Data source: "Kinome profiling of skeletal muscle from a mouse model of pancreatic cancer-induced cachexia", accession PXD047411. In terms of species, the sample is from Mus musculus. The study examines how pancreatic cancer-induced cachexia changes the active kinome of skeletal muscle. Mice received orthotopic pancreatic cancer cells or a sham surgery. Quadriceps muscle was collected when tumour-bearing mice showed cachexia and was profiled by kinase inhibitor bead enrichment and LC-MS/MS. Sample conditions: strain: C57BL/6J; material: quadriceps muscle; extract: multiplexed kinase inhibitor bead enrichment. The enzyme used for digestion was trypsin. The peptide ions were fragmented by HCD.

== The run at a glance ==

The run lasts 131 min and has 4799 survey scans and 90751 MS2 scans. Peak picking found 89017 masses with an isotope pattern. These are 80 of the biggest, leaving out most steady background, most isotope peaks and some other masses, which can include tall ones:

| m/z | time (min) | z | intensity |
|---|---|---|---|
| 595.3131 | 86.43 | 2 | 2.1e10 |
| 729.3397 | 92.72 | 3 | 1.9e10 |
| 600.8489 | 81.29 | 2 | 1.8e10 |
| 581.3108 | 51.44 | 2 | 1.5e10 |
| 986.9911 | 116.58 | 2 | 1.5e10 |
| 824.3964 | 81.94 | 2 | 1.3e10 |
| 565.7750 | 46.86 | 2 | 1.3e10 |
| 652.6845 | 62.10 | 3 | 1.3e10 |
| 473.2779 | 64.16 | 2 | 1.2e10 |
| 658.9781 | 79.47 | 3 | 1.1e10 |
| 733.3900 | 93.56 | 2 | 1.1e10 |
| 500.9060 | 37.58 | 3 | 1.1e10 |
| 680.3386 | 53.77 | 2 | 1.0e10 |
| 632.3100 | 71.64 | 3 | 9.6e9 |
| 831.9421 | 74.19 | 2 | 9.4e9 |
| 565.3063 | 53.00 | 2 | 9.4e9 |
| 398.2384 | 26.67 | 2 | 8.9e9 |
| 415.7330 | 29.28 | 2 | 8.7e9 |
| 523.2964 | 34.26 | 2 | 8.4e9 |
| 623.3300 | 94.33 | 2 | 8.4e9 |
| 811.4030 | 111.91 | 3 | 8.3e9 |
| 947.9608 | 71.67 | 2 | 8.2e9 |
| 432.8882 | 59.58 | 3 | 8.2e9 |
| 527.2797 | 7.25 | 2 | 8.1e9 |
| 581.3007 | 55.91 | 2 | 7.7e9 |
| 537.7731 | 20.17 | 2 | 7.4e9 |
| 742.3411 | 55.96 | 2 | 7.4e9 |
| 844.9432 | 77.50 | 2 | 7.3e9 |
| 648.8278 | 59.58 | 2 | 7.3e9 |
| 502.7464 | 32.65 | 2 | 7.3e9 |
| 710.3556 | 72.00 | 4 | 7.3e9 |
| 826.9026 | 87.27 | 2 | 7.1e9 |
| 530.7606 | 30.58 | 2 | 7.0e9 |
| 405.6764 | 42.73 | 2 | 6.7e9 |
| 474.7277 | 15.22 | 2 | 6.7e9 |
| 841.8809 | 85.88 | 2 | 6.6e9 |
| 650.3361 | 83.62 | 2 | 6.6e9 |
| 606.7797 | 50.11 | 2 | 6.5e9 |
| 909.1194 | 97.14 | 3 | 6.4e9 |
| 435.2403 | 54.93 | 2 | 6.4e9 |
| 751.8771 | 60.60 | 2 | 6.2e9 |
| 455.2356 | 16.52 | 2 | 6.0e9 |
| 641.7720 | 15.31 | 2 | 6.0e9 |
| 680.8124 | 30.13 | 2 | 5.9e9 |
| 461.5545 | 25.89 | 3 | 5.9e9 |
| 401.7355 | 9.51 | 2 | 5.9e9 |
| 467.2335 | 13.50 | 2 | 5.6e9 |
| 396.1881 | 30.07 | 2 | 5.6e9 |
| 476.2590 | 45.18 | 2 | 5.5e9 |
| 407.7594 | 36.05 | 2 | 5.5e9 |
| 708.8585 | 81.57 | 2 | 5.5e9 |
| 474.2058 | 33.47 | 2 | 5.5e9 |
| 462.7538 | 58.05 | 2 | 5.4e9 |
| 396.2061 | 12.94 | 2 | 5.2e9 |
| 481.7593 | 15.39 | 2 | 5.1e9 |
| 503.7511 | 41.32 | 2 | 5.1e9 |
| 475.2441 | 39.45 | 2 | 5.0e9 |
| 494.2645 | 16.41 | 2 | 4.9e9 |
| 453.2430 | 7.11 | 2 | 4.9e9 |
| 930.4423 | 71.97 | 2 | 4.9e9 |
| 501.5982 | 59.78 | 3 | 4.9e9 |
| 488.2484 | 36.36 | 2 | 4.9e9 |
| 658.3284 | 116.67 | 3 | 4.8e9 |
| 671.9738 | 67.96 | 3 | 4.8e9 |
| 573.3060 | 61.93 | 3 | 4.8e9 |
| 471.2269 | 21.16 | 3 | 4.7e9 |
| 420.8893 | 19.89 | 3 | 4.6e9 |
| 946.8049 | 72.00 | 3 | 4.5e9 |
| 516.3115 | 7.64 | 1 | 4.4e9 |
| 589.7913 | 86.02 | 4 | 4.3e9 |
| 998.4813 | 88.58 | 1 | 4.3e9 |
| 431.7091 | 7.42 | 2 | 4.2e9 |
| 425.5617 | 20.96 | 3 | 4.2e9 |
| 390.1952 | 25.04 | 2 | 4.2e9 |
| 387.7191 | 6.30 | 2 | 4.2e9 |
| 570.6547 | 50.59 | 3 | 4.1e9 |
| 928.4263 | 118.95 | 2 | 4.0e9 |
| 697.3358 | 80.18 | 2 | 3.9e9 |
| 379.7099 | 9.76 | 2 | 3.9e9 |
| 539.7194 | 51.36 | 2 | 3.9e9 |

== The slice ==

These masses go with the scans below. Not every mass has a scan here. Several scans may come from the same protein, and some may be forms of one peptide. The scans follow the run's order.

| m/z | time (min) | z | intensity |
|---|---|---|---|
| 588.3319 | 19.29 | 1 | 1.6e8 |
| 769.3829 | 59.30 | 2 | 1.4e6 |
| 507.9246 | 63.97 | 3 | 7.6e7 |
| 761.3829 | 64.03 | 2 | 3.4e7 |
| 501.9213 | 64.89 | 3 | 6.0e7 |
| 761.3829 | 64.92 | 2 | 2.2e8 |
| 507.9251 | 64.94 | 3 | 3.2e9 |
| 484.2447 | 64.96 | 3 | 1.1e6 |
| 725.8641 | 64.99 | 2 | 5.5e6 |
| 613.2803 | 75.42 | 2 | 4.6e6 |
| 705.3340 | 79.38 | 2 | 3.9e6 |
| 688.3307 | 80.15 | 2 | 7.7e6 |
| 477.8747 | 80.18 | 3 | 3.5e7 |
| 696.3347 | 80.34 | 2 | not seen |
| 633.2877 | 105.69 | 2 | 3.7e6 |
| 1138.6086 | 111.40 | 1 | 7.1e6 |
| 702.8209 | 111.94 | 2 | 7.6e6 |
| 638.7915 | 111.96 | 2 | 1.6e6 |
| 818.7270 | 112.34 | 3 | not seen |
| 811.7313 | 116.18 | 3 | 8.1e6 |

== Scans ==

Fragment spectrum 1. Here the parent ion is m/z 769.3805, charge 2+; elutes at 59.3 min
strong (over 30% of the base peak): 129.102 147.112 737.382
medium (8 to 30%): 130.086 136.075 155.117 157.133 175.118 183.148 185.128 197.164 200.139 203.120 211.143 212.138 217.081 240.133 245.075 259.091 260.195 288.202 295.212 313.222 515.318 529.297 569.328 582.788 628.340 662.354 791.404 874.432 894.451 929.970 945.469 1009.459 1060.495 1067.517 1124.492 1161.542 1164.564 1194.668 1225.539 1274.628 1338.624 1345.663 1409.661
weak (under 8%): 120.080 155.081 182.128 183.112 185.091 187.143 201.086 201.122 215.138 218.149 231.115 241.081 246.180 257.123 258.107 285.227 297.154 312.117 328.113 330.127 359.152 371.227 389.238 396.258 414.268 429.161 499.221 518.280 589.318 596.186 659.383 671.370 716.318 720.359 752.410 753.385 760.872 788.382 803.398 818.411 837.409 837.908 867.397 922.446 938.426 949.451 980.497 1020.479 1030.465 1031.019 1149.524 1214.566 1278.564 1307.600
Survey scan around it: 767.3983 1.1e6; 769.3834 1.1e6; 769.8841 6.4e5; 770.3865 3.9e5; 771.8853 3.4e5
Peak annotations:
147.11,y1 +K
260.20,y2 +L
389.24,y3 +E
518.28,y4 +E
589.32,y5 +A
720.36,y6 +M
867.40,y7 +M[Oxidation]
938.43,y8 +A
1009.46,y9 +A
1124.49,y10 +D
1225.54,y11 +T
1338.62,y12 +I
1409.66,y13 +A
200.14,b2 +KA
313.22,b3 +I
414.27,b4 +T
529.30,b5 +D
671.37,b7 +AA
818.41,b8 +M[Oxidation]
949.45,b9 +M
1020.48,b10 +A
1149.52,b11 +E
1278.56,b12 +E
129.10,y1-H2O
130.09,y1-NH3
371.23,y3-H2O
803.40,y7-CH4SO
874.43,y8-CH4SO
945.47,y9-CH4SO
1060.50,y10-CH4SO
1161.54,y11-CH4SO
1274.63,y12-CH4SO
1345.66,y13-CH4SO
182.13,b2-H2O
183.11,b2-NH3
295.21,b3-H2O
396.26,b4-H2O
1214.57,b12-CH4SO
285.23,a3
737.38,parent-CH4SO^2
760.87,parent-NH3^2
258.11,int DAA
312.12,int AEE-H2O
330.13,int AEE
359.15,int TDAA
Best candidate: KAITDAAM[Oxidation]MAEELK
Confidence in the match: strong
Runners-up: n/a

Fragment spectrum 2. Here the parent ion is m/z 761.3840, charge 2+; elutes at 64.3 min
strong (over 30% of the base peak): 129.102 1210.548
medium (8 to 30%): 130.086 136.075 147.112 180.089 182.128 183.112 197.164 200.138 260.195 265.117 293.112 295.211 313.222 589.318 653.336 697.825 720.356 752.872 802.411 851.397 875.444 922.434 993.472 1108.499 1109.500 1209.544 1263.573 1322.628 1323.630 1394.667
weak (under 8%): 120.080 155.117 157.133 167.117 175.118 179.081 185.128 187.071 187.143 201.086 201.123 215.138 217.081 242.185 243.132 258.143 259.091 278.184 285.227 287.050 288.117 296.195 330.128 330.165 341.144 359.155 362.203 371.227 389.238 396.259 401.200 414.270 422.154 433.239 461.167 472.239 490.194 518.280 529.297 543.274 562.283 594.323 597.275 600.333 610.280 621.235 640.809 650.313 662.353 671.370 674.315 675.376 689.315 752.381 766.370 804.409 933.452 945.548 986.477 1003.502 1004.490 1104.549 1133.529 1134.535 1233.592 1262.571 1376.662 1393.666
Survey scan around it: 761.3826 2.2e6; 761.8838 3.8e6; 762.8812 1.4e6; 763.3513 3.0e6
Against scan 1, the neutral mass is about 15.99 Da lighter. The peaks in common include that scan's b5, b7, y1, y2, y3, y4, y5 and y6. Shifted by that mass: that scan's b8 to 802.41, b9 to 933.45, b10 to 1004.49, b11 to 1133.53, b12 to 1262.57.
Peak annotations:
147.11,y1 +K
260.20,y2 +L
389.24,y3 +E
518.28,y4 +E
589.32,y5 +A
720.36,y6 +M
851.40,y7 +M
922.43,y8 +A
993.47,y9 +A
1108.50,y10 +D
1209.54,y11 +T
1322.63,y12 +I
1393.67,y13 +A
200.14,b2 +KA
313.22,b3 +I
414.27,b4 +T
529.30,b5 +D
600.33,b6 +A
671.37,b7 +A
802.41,b8 +M
933.45,b9 +M
1004.49,b10 +A
1133.53,b11 +E
1262.57,b12 +E
129.10,y1-H2O
130.09,y1-NH3
242.19,y2-H2O
371.23,y3-H2O
182.13,b2-H2O
183.11,b2-NH3
295.21,b3-H2O
296.20,b3-NH3
396.26,b4-H2O
986.48,b10-H2O
285.23,a3
752.38,parent-H2O^2
752.87,parent-NH3^2
157.13,int AI-CO
185.13,int AI
187.07,int DA
187.14,int IT-CO
201.09,int AE
215.14,int IT
217.08,int TD
243.13,int EL
259.09,int EE
288.12,int TDA
330.13,int AEE
330.17,int ITD
359.16,int TDAA
401.20,int AITD
461.17,int MAEE
1109.50,y10 13C
1134.54,b11 13C
1210.55,y11 13C
1263.57,b12 13C
1323.63,y12 13C
Best candidate: KAITDAAMMAEELK
Confidence in the match: very strong
Runners-up: n/a

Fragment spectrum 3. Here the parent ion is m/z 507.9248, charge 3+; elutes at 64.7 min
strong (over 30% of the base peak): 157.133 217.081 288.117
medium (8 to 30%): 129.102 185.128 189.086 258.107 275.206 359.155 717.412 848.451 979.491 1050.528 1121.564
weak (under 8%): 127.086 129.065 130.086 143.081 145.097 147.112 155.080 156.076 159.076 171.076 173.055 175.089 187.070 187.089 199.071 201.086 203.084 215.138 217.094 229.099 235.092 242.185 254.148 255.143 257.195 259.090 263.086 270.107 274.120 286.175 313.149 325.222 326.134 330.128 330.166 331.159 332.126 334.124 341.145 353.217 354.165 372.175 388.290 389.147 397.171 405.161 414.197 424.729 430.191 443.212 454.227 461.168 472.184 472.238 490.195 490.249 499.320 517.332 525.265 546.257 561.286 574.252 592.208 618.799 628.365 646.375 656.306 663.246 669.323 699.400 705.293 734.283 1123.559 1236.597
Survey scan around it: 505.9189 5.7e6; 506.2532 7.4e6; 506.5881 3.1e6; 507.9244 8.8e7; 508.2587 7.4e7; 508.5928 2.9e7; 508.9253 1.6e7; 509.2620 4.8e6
Peak annotations:
147.11,y1 +K
275.21,y2 +K
388.29,y3 +L
517.33,y4 +E
646.38,y5 +E
717.41,y6 +A
848.45,y7 +M
424.73,y7^2
979.49,y8 +M
490.25,y8^2
1050.53,y9 +A
1121.56,y10 +A
561.29,y10^2
1236.60,y11 +D
618.80,y11^2
669.32,y12^2 +T
185.13,b2 +AI
286.18,b3 +T
472.24,b5 +DA
129.10,y1-H2O
130.09,y1-NH3
257.20,y2-H2O
499.32,y4-H2O
628.37,y5-H2O
699.40,y6-H2O
454.23,b5-H2O
525.27,b6-H2O
656.31,b7-H2O
157.13,a2
143.08,int AA
159.08,int DA-CO
175.09,int AM-CO
187.07,int DA
189.09,int TD-CO
199.07,int TD-H2O
201.09,int AE
203.08,int AM
215.14,int IT
217.08,int TD
235.09,int MM-CO
242.19,int LK
258.11,int DAA
259.09,int EE
263.09,int MM
270.11,int TDA-H2O
274.12,int AAM
288.12,int TDA
330.13,int AEE
330.17,int ITD
332.13,int MAE
334.12,int AMM
354.17,int EEL-H2O
359.16,int TDAA
372.18,int EEL
389.15,int DAAM
405.16,int AAMM
443.21,int AEEL
461.17,int MAEE
Best candidate: AITDAAMMAEELKK
Confidence in the match: very strong
Runners-up: n/a

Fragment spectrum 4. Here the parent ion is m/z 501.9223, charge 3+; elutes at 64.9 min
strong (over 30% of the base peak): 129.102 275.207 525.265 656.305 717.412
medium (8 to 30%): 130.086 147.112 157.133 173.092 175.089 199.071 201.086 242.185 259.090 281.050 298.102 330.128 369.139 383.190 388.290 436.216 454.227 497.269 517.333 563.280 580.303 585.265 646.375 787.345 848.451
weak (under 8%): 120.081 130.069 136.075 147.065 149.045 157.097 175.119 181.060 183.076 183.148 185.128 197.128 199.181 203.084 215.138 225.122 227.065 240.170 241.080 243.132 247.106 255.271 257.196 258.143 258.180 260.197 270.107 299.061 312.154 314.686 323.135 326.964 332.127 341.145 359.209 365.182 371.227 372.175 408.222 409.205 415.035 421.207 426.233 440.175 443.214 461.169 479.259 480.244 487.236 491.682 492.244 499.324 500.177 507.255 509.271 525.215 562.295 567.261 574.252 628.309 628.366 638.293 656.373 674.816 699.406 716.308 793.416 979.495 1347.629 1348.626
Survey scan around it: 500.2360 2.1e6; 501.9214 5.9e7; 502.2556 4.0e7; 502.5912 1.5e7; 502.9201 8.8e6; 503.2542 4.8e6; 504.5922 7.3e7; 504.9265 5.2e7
Relative to scan 3, the neutral mass is about 18.01 Da lighter. Shared peaks include that scan's y1, y2, y3, y4, y5, y6, y7 and y8. Moved by the same mass: scan 3's b5 to 454.23.
Peak annotations:
147.11,y1 +K
275.21,y2 +K
388.29,y3 +L
517.33,y4 +E
646.38,y5 +E
717.41,y6 +A
359.21,y6^2
848.45,y7 +M
979.50,y8 +M
185.13,b2 +AI
383.19,b4 +TD[Dehydrated]
454.23,b5 +A
525.27,b6 +A
656.31,b7 +M
787.35,b8 +M
129.10,y1-H2O
130.09,y1-NH3
257.20,y2-H2O
499.32,y4-H2O
628.37,y5-H2O
314.69,y5-H2O^2
699.41,y6-H2O
365.18,b4-H2O
436.22,b5-H2O
507.26,b6-H2O
638.29,b7-H2O
157.13,a2
258.18,a3
426.23,a5
497.27,a6
628.31,a7
173.09,int AE-CO
175.09,int AM-CO
181.06,int TD[Dehydrated]-H2O
183.08,int AE-H2O
197.13,int IT-H2O
199.07,int TD[Dehydrated]
201.09,int AE
203.08,int AM
215.14,int IT
225.12,int EL-H2O
241.08,int EE-H2O
242.19,int LK
243.13,int EL
259.09,int EE
270.11,int TD[Dehydrated]A
312.15,int ITD[Dehydrated]
330.13,int AEE
332.13,int MAE
341.15,int TD[Dehydrated]AA
371.23,int ELK
372.18,int EEL
443.21,int AEEL
461.17,int MAEE
Best candidate: AITD[Dehydrated]AAMMAEELKK
Confidence in the match: weak
Runners-up: AIT[Dehydrated]DAAMMAEELKK, very weak
The doubt is over which residue is modified.

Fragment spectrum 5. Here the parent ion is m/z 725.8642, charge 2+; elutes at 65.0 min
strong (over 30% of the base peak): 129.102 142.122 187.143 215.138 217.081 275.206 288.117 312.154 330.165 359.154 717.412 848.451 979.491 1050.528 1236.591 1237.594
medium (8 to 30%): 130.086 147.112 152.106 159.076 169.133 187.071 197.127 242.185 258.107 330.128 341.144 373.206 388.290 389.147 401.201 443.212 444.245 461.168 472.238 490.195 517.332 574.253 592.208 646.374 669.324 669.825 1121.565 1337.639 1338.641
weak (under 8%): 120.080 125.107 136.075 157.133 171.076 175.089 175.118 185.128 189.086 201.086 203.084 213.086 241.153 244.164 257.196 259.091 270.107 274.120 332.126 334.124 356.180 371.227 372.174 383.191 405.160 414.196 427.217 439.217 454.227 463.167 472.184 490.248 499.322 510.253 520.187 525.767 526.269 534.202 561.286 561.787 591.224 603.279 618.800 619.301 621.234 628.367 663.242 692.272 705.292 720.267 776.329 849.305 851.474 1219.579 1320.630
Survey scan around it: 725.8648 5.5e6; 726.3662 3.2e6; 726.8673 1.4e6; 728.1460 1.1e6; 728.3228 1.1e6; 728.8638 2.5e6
Relative to scan 3, the neutral mass is about 71.04 Da lighter. The peaks in common include that scan's y8, y8^2, y9, y10, y10^2, y11, y11^2 and y12^2. Moved by the same mass: that scan's b3 to 215.14 (b2 here), b5 to 401.20 (b4 here).
Peak annotations:
147.11,y1 +K
275.21,y2 +K
388.29,y3 +L
517.33,y4 +E
646.37,y5 +E
717.41,y6 +A
848.45,y7 +M
979.49,y8 +M
490.25,y8^2
1050.53,y9 +A
525.77,y9^2
1121.57,y10 +A
561.29,y10^2
1236.59,y11 +D
618.80,y11^2
1337.64,y12 +T
669.32,y12^2
215.14,b2 +IT
330.17,b3 +D
401.20,b4 +A
472.24,b5 +A
603.28,b6 +M
129.10,y1-H2O
130.09,y1-NH3
257.20,y2-H2O
499.32,y4-H2O
628.37,y5-H2O
197.13,b2-H2O
312.15,b3-H2O
383.19,b4-H2O
454.23,b5-H2O
187.14,a2
373.21,a4
444.25,a5
159.08,int DA-CO
175.09,int AM-CO
187.07,int DA
189.09,int TD-CO
201.09,int AE
203.08,int AM
217.08,int TD
242.19,int LK
258.11,int DAA
259.09,int EE
270.11,int TDA-H2O
274.12,int AAM
288.12,int TDA
330.13,int AEE
332.13,int MAE
334.12,int AMM
359.15,int TDAA
371.23,int ELK
372.17,int EEL
389.15,int DAAM
405.16,int AAMM
443.21,int AEEL
461.17,int MAEE
463.17,int MMAE
526.27,y9^2 13C
561.79,y10^2 13C
619.30,y11^2 13C
669.83,y12^2 13C
1237.59,y11 13C
1338.64,y12 13C
Best candidate: ITDAAMMAEELKK
Confidence in the match: very strong
Runners-up: n/a

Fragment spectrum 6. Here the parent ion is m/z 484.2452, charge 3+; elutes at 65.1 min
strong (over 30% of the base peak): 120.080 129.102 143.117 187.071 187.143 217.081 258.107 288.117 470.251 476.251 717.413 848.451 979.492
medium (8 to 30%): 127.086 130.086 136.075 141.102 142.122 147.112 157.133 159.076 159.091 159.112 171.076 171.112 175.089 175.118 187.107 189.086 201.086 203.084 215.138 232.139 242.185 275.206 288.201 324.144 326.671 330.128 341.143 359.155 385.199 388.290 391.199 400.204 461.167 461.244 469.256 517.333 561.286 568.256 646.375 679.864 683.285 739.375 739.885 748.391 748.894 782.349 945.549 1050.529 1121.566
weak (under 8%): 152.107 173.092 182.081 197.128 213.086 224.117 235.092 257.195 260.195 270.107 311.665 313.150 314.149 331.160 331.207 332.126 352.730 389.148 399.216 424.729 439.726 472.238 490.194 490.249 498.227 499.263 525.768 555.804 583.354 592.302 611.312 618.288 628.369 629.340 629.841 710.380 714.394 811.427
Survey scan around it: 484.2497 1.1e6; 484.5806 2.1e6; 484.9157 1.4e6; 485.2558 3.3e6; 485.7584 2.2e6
The same neutral mass as scan 5, in a different charge state and at about the same time. Shared peaks include scan 5's y6, y7, y8, y8^2, y9, y9^2, y10 and y10^2.
Peak annotations:
147.11,y1 +K
275.21,y2 +K
388.29,y3 +L
517.33,y4 +E
646.38,y5 +E
717.41,y6 +A
848.45,y7 +M
424.73,y7^2
979.49,y8 +M
490.25,y8^2
1050.53,y9 +A
525.77,y9^2
1121.57,y10 +A
561.29,y10^2
215.14,b2 +IT
472.24,b5 +DAA
129.10,y1-H2O
130.09,y1-NH3
257.20,y2-H2O
628.37,y5-H2O
197.13,b2-H2O
187.14,a2
258.11,int DAA
270.11,int TDA-H2O
288.12,int TDA
330.13,int AEE
332.13,int MAE
359.16,int TDAA
389.15,int DAAM
461.17,int MAEE
Best candidate: ITDAAMMAEELKK
Confidence in the match: very strong
Runners-up: n/a

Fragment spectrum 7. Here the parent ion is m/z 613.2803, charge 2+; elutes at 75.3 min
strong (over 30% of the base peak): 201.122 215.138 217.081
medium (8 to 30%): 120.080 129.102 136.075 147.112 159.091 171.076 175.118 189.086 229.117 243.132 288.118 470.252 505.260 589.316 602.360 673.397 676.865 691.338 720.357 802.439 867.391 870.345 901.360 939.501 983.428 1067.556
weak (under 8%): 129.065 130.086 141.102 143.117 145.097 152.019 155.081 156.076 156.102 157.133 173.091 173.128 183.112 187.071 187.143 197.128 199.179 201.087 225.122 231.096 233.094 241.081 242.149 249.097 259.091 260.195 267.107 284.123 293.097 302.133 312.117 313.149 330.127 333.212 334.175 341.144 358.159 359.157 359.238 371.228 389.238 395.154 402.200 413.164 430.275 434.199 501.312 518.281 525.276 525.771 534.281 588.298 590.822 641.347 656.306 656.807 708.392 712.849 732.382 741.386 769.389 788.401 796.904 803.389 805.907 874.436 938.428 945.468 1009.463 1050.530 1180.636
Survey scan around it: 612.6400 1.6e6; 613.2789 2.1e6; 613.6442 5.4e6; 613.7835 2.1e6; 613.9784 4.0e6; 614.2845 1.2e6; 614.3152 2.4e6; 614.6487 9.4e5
Relative to scan 1, the neutral mass is about 312.20 Da lighter. Shared peaks include scan 1's y2, y3, y4, y5, y6, y7, y8 and y9.
Peak annotations:
147.11,y1 +K
260.20,y2 +L
389.24,y3 +E
518.28,y4 +E
589.32,y5 +A
720.36,y6 +M
867.39,y7 +M[Oxidation]
434.20,y7^2
938.43,y8 +A
1009.46,y9 +A
217.08,b2 +TD
288.12,b3 +A
359.16,b4 +A
129.10,y1-H2O
130.09,y1-NH3
371.23,y3-H2O
803.39,y7-CH4SO
402.20,y7-CH4SO^2
874.44,y8-CH4SO
945.47,y9-CH4SO
341.14,b4-H2O
189.09,a2
Best candidate: TDAAM[Oxidation]MAEELK
Confidence in the match: strong
Runners-up: n/a

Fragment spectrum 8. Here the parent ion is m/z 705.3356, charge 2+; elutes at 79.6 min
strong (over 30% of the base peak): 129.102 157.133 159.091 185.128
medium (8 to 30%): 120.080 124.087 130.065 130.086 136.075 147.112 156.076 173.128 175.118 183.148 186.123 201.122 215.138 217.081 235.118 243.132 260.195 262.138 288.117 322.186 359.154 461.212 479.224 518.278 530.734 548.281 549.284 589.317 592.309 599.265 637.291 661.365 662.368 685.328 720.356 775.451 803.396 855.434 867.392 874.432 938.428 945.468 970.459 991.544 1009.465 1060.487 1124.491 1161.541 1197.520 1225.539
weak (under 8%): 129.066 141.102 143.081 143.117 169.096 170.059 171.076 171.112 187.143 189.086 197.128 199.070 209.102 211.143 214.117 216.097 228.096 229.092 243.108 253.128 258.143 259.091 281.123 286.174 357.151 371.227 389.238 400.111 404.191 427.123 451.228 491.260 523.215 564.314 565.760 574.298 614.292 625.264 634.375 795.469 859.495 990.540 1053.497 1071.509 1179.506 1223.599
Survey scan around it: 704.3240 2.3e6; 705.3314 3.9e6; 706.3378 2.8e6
Against scan 1, this peptide measures about 128.09 Da lighter. Recurring here: scan 1's y4, y5, y6, y7, y8, y9, y10 and y11. Shifted by that mass: scan 1's b3 to 185.13 (b2 here), b4 to 286.17 (b3 here).
Peak annotations:
147.11,y1 +K
260.20,y2 +L
389.24,y3 +E
518.28,y4 +E
589.32,y5 +A
720.36,y6 +M
867.39,y7 +M[Oxidation]
938.43,y8 +A
1009.47,y9 +A
1124.49,y10 +D
1225.54,y11 +T
185.13,b2 +AI
286.17,b3 +T
129.10,y1-H2O
130.09,y1-NH3
371.23,y3-H2O
803.40,y7-CH4SO
874.43,y8-CH4SO
945.47,y9-CH4SO
1060.49,y10-CH4SO
1161.54,y11-CH4SO
157.13,a2
288.12,int TDA
359.15,int TDAA
Best candidate: AITDAAM[Oxidation]MAEELK
Confidence in the match: strong
Runners-up: AITDAAMM[Oxidation]AEELK, very weak
The doubt is over which residue is modified.

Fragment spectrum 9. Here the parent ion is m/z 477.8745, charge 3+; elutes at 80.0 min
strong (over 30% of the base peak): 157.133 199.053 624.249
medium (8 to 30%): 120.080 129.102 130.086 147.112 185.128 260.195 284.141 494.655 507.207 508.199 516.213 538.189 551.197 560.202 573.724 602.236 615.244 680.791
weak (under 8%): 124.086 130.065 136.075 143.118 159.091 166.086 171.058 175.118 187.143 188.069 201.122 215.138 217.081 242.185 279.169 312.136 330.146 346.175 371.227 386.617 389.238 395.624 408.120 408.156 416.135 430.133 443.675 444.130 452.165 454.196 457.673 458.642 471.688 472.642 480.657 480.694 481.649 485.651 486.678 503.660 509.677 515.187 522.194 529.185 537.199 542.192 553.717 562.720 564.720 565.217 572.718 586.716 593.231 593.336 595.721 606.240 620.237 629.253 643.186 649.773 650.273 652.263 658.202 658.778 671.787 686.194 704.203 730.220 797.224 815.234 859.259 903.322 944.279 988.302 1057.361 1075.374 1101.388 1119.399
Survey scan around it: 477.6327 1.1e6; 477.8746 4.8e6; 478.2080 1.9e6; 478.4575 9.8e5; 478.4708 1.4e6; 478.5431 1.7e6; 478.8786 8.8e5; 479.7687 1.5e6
Relative to scan 8, the neutral mass is about 21.95 Da heavier. Shared peaks include that scan's b2, y1, y2 and y3.
Peak annotations:
147.11,y1 +K
260.20,y2 +L
389.24,y3 +E
480.69,y8^2
516.21,y9^2 +A
573.72,y10^2 +D
624.25,y11^2 +T
680.79,y12^2 +I
454.20,y12^3
185.13,b2 +AI
129.10,y1-H2O
130.09,y1-NH3
242.19,y2-H2O
371.23,y3-H2O
471.69,y8-H2O^2
507.21,y9-H2O^2
564.72,y10-H2O^2
565.22,y10-NH3^2
615.24,y11-H2O^2
671.79,y12-H2O^2
157.13,a2
187.14,int IT-CO
215.14,int IT
217.08,int TD
Best candidate: AITDAAMMAEELK with a calcium ion in place of two protons (+37.947 Da) (unlocalised)
Confidence in the match: strong
Runners-up: n/a

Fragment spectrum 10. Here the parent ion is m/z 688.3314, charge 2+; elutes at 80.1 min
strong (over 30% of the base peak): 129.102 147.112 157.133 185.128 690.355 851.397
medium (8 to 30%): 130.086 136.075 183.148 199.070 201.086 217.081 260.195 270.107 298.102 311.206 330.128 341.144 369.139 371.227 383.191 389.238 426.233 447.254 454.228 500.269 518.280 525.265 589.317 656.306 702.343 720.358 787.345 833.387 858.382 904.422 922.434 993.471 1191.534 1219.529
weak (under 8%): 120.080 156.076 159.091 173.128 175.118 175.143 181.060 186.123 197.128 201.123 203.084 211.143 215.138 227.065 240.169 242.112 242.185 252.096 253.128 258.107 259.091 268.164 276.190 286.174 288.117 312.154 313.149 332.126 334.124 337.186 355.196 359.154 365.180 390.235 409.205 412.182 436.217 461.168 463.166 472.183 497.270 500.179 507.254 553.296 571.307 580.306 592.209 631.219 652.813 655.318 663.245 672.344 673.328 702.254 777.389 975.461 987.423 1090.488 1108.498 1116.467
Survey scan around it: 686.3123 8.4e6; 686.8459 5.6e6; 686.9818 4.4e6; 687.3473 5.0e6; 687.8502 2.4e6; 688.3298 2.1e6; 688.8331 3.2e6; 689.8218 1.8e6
Relative to scan 8, the neutral mass is about 34.01 Da lighter. Shared peaks include that scan's b2, b3, y1, y2, y3, y4, y5 and y6. Shifted by that mass: that scan's y10 to 1090.49, y11 to 1191.53.
Peak annotations:
147.11,y1 +K
260.20,y2 +L
389.24,y3 +E
518.28,y4 +E
589.32,y5 +A
720.36,y6 +M
851.40,y7 +M
922.43,y8 +A
993.47,y9 +A
1090.49,y10 +D[Dehydrated]
1191.53,y11 +T
652.81,y12^2 +I
185.13,b2 +AI
286.17,b3 +T
383.19,b4 +D[Dehydrated]
454.23,b5 +A
525.27,b6 +A
656.31,b7 +M
787.35,b8 +M
858.38,b9 +A
987.42,b10 +E
1116.47,b11 +E
129.10,y1-H2O
130.09,y1-NH3
242.19,y2-H2O
371.23,y3-H2O
500.27,y4-H2O
571.31,y5-H2O
702.34,y6-H2O
833.39,y7-H2O
904.42,y8-H2O
975.46,y9-H2O
268.16,b3-H2O
365.18,b4-H2O
436.22,b5-H2O
507.25,b6-H2O
157.13,a2
355.20,a4
426.23,a5
497.27,a6
181.06,int TD[Dehydrated]-H2O
197.13,int IT-H2O
199.07,int TD[Dehydrated]
201.09,int AE
203.08,int AM
215.14,int IT
252.10,int TD[Dehydrated]A-H2O
259.09,int EE
270.11,int TD[Dehydrated]A
312.15,int ITD[Dehydrated]
330.13,int AEE
332.13,int MAE
334.12,int AMM
341.14,int TD[Dehydrated]AA
461.17,int MAEE
463.17,int MMAE
Best candidate: AITD[Dehydrated]AAMMAEELK
Confidence in the match: moderate
Runners-up: AIT[Dehydrated]DAAMMAEELK, very weak
The doubt is over which residue is modified.

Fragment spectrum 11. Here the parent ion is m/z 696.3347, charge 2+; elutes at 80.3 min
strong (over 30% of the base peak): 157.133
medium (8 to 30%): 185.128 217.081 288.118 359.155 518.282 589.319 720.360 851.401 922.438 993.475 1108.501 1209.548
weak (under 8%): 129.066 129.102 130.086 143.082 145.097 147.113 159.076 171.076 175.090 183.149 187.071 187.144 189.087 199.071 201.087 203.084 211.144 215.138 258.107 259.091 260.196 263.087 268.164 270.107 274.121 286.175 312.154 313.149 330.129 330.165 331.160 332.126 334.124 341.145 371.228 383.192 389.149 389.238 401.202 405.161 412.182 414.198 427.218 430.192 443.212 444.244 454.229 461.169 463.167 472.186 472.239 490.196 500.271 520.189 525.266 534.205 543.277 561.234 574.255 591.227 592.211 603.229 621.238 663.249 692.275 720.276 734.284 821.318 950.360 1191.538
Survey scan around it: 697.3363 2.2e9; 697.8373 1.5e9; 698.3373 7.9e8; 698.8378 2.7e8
Peak annotations: no assignments
Best candidate: none found

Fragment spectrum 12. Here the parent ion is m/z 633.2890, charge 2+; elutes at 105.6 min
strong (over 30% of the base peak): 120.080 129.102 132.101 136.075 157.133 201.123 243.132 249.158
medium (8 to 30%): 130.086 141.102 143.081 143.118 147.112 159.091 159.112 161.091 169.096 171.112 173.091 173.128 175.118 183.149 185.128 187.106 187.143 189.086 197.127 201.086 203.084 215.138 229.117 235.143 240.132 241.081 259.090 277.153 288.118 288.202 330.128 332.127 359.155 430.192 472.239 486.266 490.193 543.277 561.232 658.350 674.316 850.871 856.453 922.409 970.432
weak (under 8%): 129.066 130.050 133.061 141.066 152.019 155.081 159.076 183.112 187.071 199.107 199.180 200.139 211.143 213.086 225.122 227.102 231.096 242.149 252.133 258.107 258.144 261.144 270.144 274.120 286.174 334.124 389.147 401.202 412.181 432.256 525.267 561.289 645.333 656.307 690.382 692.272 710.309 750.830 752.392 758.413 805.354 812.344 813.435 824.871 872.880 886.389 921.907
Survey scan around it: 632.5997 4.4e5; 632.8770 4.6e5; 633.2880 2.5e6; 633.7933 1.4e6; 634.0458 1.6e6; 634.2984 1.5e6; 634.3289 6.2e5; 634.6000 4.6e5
Against scan 3, the neutral mass is about 256.19 Da lighter. The peaks in common include scan 3's b2, b3 and b5. Shifted by that mass: that scan's y3 to 132.10 (y1 here), y4 to 261.14 (y2 here).
Peak annotations:
132.10,y1 +L
261.14,y2 +E
185.13,b2 +AI
286.17,b3 +T
401.20,b4 +D
472.24,b5 +A
543.28,b6 +A
674.32,b7 +M
805.35,b8 +M
243.13,y2-H2O
525.27,b6-H2O
656.31,b7-H2O
157.13,a2
258.11,int DAA
274.12,int AAM
288.12,int TDA
330.13,int AEE
332.13,int MAE
334.12,int AMM
359.16,int TDAA
389.15,int DAAM
Best candidate: AITDAAMMAEEL
Confidence in the match: very strong
Runners-up: n/a

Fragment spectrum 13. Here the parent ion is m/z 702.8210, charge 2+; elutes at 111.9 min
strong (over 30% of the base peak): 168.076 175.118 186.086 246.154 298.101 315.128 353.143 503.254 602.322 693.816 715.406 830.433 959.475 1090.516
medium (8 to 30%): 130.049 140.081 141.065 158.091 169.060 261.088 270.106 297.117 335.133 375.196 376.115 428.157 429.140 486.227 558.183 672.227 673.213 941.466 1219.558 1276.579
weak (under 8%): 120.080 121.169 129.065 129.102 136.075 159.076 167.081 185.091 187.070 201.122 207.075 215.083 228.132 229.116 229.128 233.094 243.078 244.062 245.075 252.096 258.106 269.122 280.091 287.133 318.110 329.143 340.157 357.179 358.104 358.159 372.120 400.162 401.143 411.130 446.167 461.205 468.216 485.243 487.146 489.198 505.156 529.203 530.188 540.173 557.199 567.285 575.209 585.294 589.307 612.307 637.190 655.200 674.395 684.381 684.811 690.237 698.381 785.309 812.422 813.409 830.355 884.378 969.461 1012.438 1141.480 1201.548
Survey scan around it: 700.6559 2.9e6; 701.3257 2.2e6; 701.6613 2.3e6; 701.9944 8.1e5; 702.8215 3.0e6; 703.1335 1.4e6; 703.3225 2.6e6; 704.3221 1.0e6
Peak annotations:
175.12,y1 +R
246.15,y2 +A
375.20,y3 +E
503.25,y4 +Q
602.32,y5 +V
715.41,y6 +I
830.43,y7 +D
959.48,y8 +E
1090.52,y9 +M
1219.56,y10 +E
1276.58,y11 +G
186.09,b2 +QG
315.13,b3 +E
446.17,b4 +M
575.21,b5 +E
690.24,b6 +D
229.13,y2-NH3
485.24,y4-H2O
486.23,y4-NH3
585.29,y5-NH3
698.38,y6-NH3
812.42,y7-H2O
813.41,y7-NH3
941.47,y8-H2O
1201.55,y10-H2O
168.08,b2-H2O
169.06,b2-NH3
297.12,b3-H2O
298.10,b3-NH3
428.16,b4-H2O
429.14,b4-NH3
557.20,b5-H2O
558.18,b5-NH3
672.23,b6-H2O
673.21,b6-NH3
785.31,b7-H2O
884.38,b8-H2O
1012.44,b9-H2O
1141.48,b10-H2O
158.09,a2
287.13,a3
693.82,parent-H2O^2
159.08,int GE-CO
187.07,int GE
201.12,int DI-CO
228.13,int VQ
229.12,int DI
233.09,int EM-CO
243.08,int EM-H2O
245.08,int ED
258.11,int QE
261.09,int EM
318.11,int GEM
329.14,int QEA
358.10,int MED-H2O
358.16,int EDI
376.12,int MED
489.20,int MEDI
505.16,int EMED
Best candidate: QGEMEDIVQEAR
Confidence in the match: very strong
Runners-up: n/a

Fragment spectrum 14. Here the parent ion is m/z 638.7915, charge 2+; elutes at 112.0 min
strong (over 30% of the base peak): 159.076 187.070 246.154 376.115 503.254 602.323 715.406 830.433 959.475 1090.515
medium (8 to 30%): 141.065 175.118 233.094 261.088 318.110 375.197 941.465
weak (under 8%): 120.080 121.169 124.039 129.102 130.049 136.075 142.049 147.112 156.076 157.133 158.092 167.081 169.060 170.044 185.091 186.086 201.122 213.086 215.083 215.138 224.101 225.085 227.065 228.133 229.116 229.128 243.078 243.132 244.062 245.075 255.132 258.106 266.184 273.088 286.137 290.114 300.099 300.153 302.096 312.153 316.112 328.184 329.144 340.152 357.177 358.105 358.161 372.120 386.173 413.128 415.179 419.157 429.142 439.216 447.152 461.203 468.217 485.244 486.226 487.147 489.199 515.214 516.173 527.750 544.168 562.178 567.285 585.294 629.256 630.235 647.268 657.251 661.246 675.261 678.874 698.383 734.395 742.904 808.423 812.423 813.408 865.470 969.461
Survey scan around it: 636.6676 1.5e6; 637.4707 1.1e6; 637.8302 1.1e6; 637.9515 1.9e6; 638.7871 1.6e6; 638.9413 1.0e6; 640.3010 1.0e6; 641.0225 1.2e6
Compared with scan 13, the neutral mass is about 128.06 Da lighter. Recurring here: scan 13's y2, y3, y4, y5, y6, y7, y8 and y9. Shifted by that mass: that scan's b3 to 187.07 (b2 here), b4 to 318.11 (b3 here), b5 to 447.15 (b4 here), b6 to 562.18 (b5 here).
Peak annotations:
175.12,y1 +R
246.15,y2 +A
375.20,y3 +E
503.25,y4 +Q
602.32,y5 +V
715.41,y6 +I
830.43,y7 +D
959.48,y8 +E
1090.52,y9 +M
187.07,b2 +GE
318.11,b3 +M
447.15,b4 +E
562.18,b5 +D
675.26,b6 +I
158.09,y1-NH3
229.13,y2-NH3
485.24,y4-H2O
486.23,y4-NH3
585.29,y5-NH3
698.38,y6-NH3
812.42,y7-H2O
813.41,y7-NH3
941.47,y8-H2O
169.06,b2-H2O
300.10,b3-H2O
429.14,b4-H2O
544.17,b5-H2O
657.25,b6-H2O
159.08,a2
290.11,a3
419.16,a4
647.27,a6
201.12,int DI-CO
227.07,int ED-H2O
228.13,int VQ
229.12,int DI
233.09,int EM-CO
243.08,int EM-H2O
245.08,int ED
258.11,int QE
261.09,int EM
328.18,int DIV
329.14,int QEA
357.18,int VQE
358.11,int MED-H2O
358.16,int EDI
376.12,int MED
489.20,int MEDI
Best candidate: GEMEDIVQEAR
Confidence in the match: very strong
Runners-up: n/a

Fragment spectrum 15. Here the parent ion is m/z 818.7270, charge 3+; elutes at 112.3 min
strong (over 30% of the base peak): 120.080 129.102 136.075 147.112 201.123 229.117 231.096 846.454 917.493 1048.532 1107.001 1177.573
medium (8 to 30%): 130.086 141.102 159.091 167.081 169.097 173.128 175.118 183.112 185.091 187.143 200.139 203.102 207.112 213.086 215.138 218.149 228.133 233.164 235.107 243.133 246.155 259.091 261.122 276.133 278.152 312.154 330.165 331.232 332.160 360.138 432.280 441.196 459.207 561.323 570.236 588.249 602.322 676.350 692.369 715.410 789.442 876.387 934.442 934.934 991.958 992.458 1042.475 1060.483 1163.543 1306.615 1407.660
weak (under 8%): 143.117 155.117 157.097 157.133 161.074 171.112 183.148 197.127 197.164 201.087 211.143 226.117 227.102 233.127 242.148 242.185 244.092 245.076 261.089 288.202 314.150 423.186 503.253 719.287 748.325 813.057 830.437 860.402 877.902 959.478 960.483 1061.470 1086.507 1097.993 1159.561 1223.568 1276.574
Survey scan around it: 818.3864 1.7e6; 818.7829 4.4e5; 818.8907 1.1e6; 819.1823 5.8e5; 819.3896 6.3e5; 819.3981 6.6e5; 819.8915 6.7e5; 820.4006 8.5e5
Peak annotations:
175.12,y1 +R
246.16,y2 +A
503.25,y4 +QE
602.32,y5 +V
715.41,y6 +I
830.44,y7 +D
959.48,y8 +E
877.90,y15^2
934.44,y16^2 +I
991.96,y17^2 +D
1042.48,y18^2 +T
1107.00,y19^2 +E
1163.54,y20^2 +L
242.19,b2 +KL
1097.99,y19-H2O^2
813.06,parent-NH3^3
960.48,y8 13C
992.46,y17^2 13C
Best candidate: KLETDISQIQGEMEDIVQEAR + a sodium ion in place of a proton (+21.982 Da) (site open)
Confidence in the match: weak
Runners-up: n/a

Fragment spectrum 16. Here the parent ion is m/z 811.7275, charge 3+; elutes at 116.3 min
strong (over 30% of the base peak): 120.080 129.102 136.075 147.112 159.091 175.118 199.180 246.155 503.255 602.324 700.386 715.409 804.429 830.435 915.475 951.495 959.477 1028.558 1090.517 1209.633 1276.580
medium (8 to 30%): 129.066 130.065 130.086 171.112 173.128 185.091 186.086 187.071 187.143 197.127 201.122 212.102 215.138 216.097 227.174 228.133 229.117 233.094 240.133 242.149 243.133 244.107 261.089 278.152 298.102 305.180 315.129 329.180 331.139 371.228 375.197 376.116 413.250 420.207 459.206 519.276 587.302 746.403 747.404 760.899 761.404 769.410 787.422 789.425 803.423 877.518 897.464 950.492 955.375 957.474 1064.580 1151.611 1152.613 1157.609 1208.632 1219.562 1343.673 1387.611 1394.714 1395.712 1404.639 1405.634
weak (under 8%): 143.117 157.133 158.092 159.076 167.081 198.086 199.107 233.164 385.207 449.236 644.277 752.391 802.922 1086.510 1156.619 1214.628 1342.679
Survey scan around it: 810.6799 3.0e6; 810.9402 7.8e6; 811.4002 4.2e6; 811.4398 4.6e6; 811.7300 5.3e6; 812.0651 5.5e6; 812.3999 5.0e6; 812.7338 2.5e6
Relative to scan 13, this peptide measures about 1028.53 Da heavier. Shared peaks include scan 13's y4, y5, y6, y7, y8, y9, y10 and y11. Shifted by that mass: that scan's b2 to 1214.63 (b11 here), b3 to 1343.67 (b12 here).
Peak annotations:
175.12,y1 +R
246.16,y2 +A
375.20,y3 +E
503.26,y4 +Q
602.32,y5 +V
715.41,y6 +I
830.44,y7 +D
959.48,y8 +E
1090.52,y9 +M
1219.56,y10 +E
1276.58,y11 +G
1405.63,y12 +Q[Deamidated]
371.23,b3 +KLE
587.30,b5 +TD
700.39,b6 +I
787.42,b7 +S
915.48,b8 +Q
1028.56,b9 +I
1157.61,b10 +Q[Deamidated]
1214.63,b11 +G
1343.67,b12 +E
158.09,y1-NH3
1387.61,y12-H2O
769.41,b7-H2O
385.21,b7-H2O^2
897.46,b8-H2O
449.24,b8-H2O^2
159.08,int Q[Deamidated]G-CO
173.13,int IS-CO
187.07,int Q[Deamidated]G
198.09,int SQ-H2O
201.12,int IS
215.14,int LE-CO
216.10,int SQ
228.13,int VQ
229.12,int DI
233.09,int EM-CO
242.15,int QI
243.13,int LE
261.09,int EM
329.18,int ISQ
376.12,int MED
459.21,int LETD
Best candidate: KLETDISQIQ[Deamidated]GEMEDIVQEAR
Confidence in the match: strong
Runners-up: KLETDISQIQGEMEDIVQEAR selected as M+1, very weak
A deamidated peptide is hard to tell from a heavier isotope of the unmodified one.

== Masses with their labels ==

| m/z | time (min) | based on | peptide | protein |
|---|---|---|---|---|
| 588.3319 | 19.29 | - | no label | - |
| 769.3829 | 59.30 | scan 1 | KAITDAAM[Oxidation]MAEELK | Myh4 (or a close relative) |
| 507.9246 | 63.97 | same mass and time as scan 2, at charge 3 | KAITDAAMMAEELK | Myh4 (or a close relative) |
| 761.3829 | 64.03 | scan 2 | KAITDAAMMAEELK | Myh4 (or a close relative) |
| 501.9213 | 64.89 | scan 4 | AITD[Dehydrated]AAMMAEELKK (site uncertain) | Myh4 (or a close relative) |
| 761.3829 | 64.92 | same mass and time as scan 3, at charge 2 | AITDAAMMAEELKK | Myh4 (or a close relative) |
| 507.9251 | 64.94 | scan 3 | AITDAAMMAEELKK | Myh4 (or a close relative) |
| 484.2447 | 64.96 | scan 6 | ITDAAMMAEELKK | Myh4 (or a close relative) |
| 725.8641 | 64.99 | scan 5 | ITDAAMMAEELKK | Myh4 (or a close relative) |
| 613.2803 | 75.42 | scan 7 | TDAAM[Oxidation]MAEELK | Myh4 (or a close relative) |
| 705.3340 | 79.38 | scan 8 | AITDAAM[Oxidation]MAEELK (site uncertain) | Myh4 (or a close relative) |
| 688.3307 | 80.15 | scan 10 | AITD[Dehydrated]AAMMAEELK (site uncertain) | Myh4 (or a close relative) |
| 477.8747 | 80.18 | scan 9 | AITDAAMMAEELK and a calcium ion in place of two protons (+37.947 Da), position not fixed by the fragments | Myh4 (or a close relative) |
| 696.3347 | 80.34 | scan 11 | no label | - |
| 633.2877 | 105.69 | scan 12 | AITDAAMMAEEL | Myh4 (or a close relative) |
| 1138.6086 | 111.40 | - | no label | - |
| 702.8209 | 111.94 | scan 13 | QGEMEDIVQEAR | Myh4 (or a close relative) |
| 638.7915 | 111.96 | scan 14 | GEMEDIVQEAR | Myh4 (or a close relative) |
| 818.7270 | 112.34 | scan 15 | KLETDISQIQGEMEDIVQEAR, carrying a sodium ion in place of a proton (+21.982 Da) at an undetermined site (only a guess) | Myh4 (or a close relative), if the peptide is right |
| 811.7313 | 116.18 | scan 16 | KLETDISQIQ[Deamidated]GEMEDIVQEAR | Myh4 (or a close relative) |

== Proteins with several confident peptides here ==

- Scans 1, 2, 3, 4, 5, 6, 7, 8, 9, 10, 12, 13, 14 and 16: 9 peptides of Myosin-4 (Myh4, Q5SX39). These scans cover residues 1733-1753 and 1761-1775 of its 1939 residues. Each could also come from a close relative. Scan 15 may belong here too.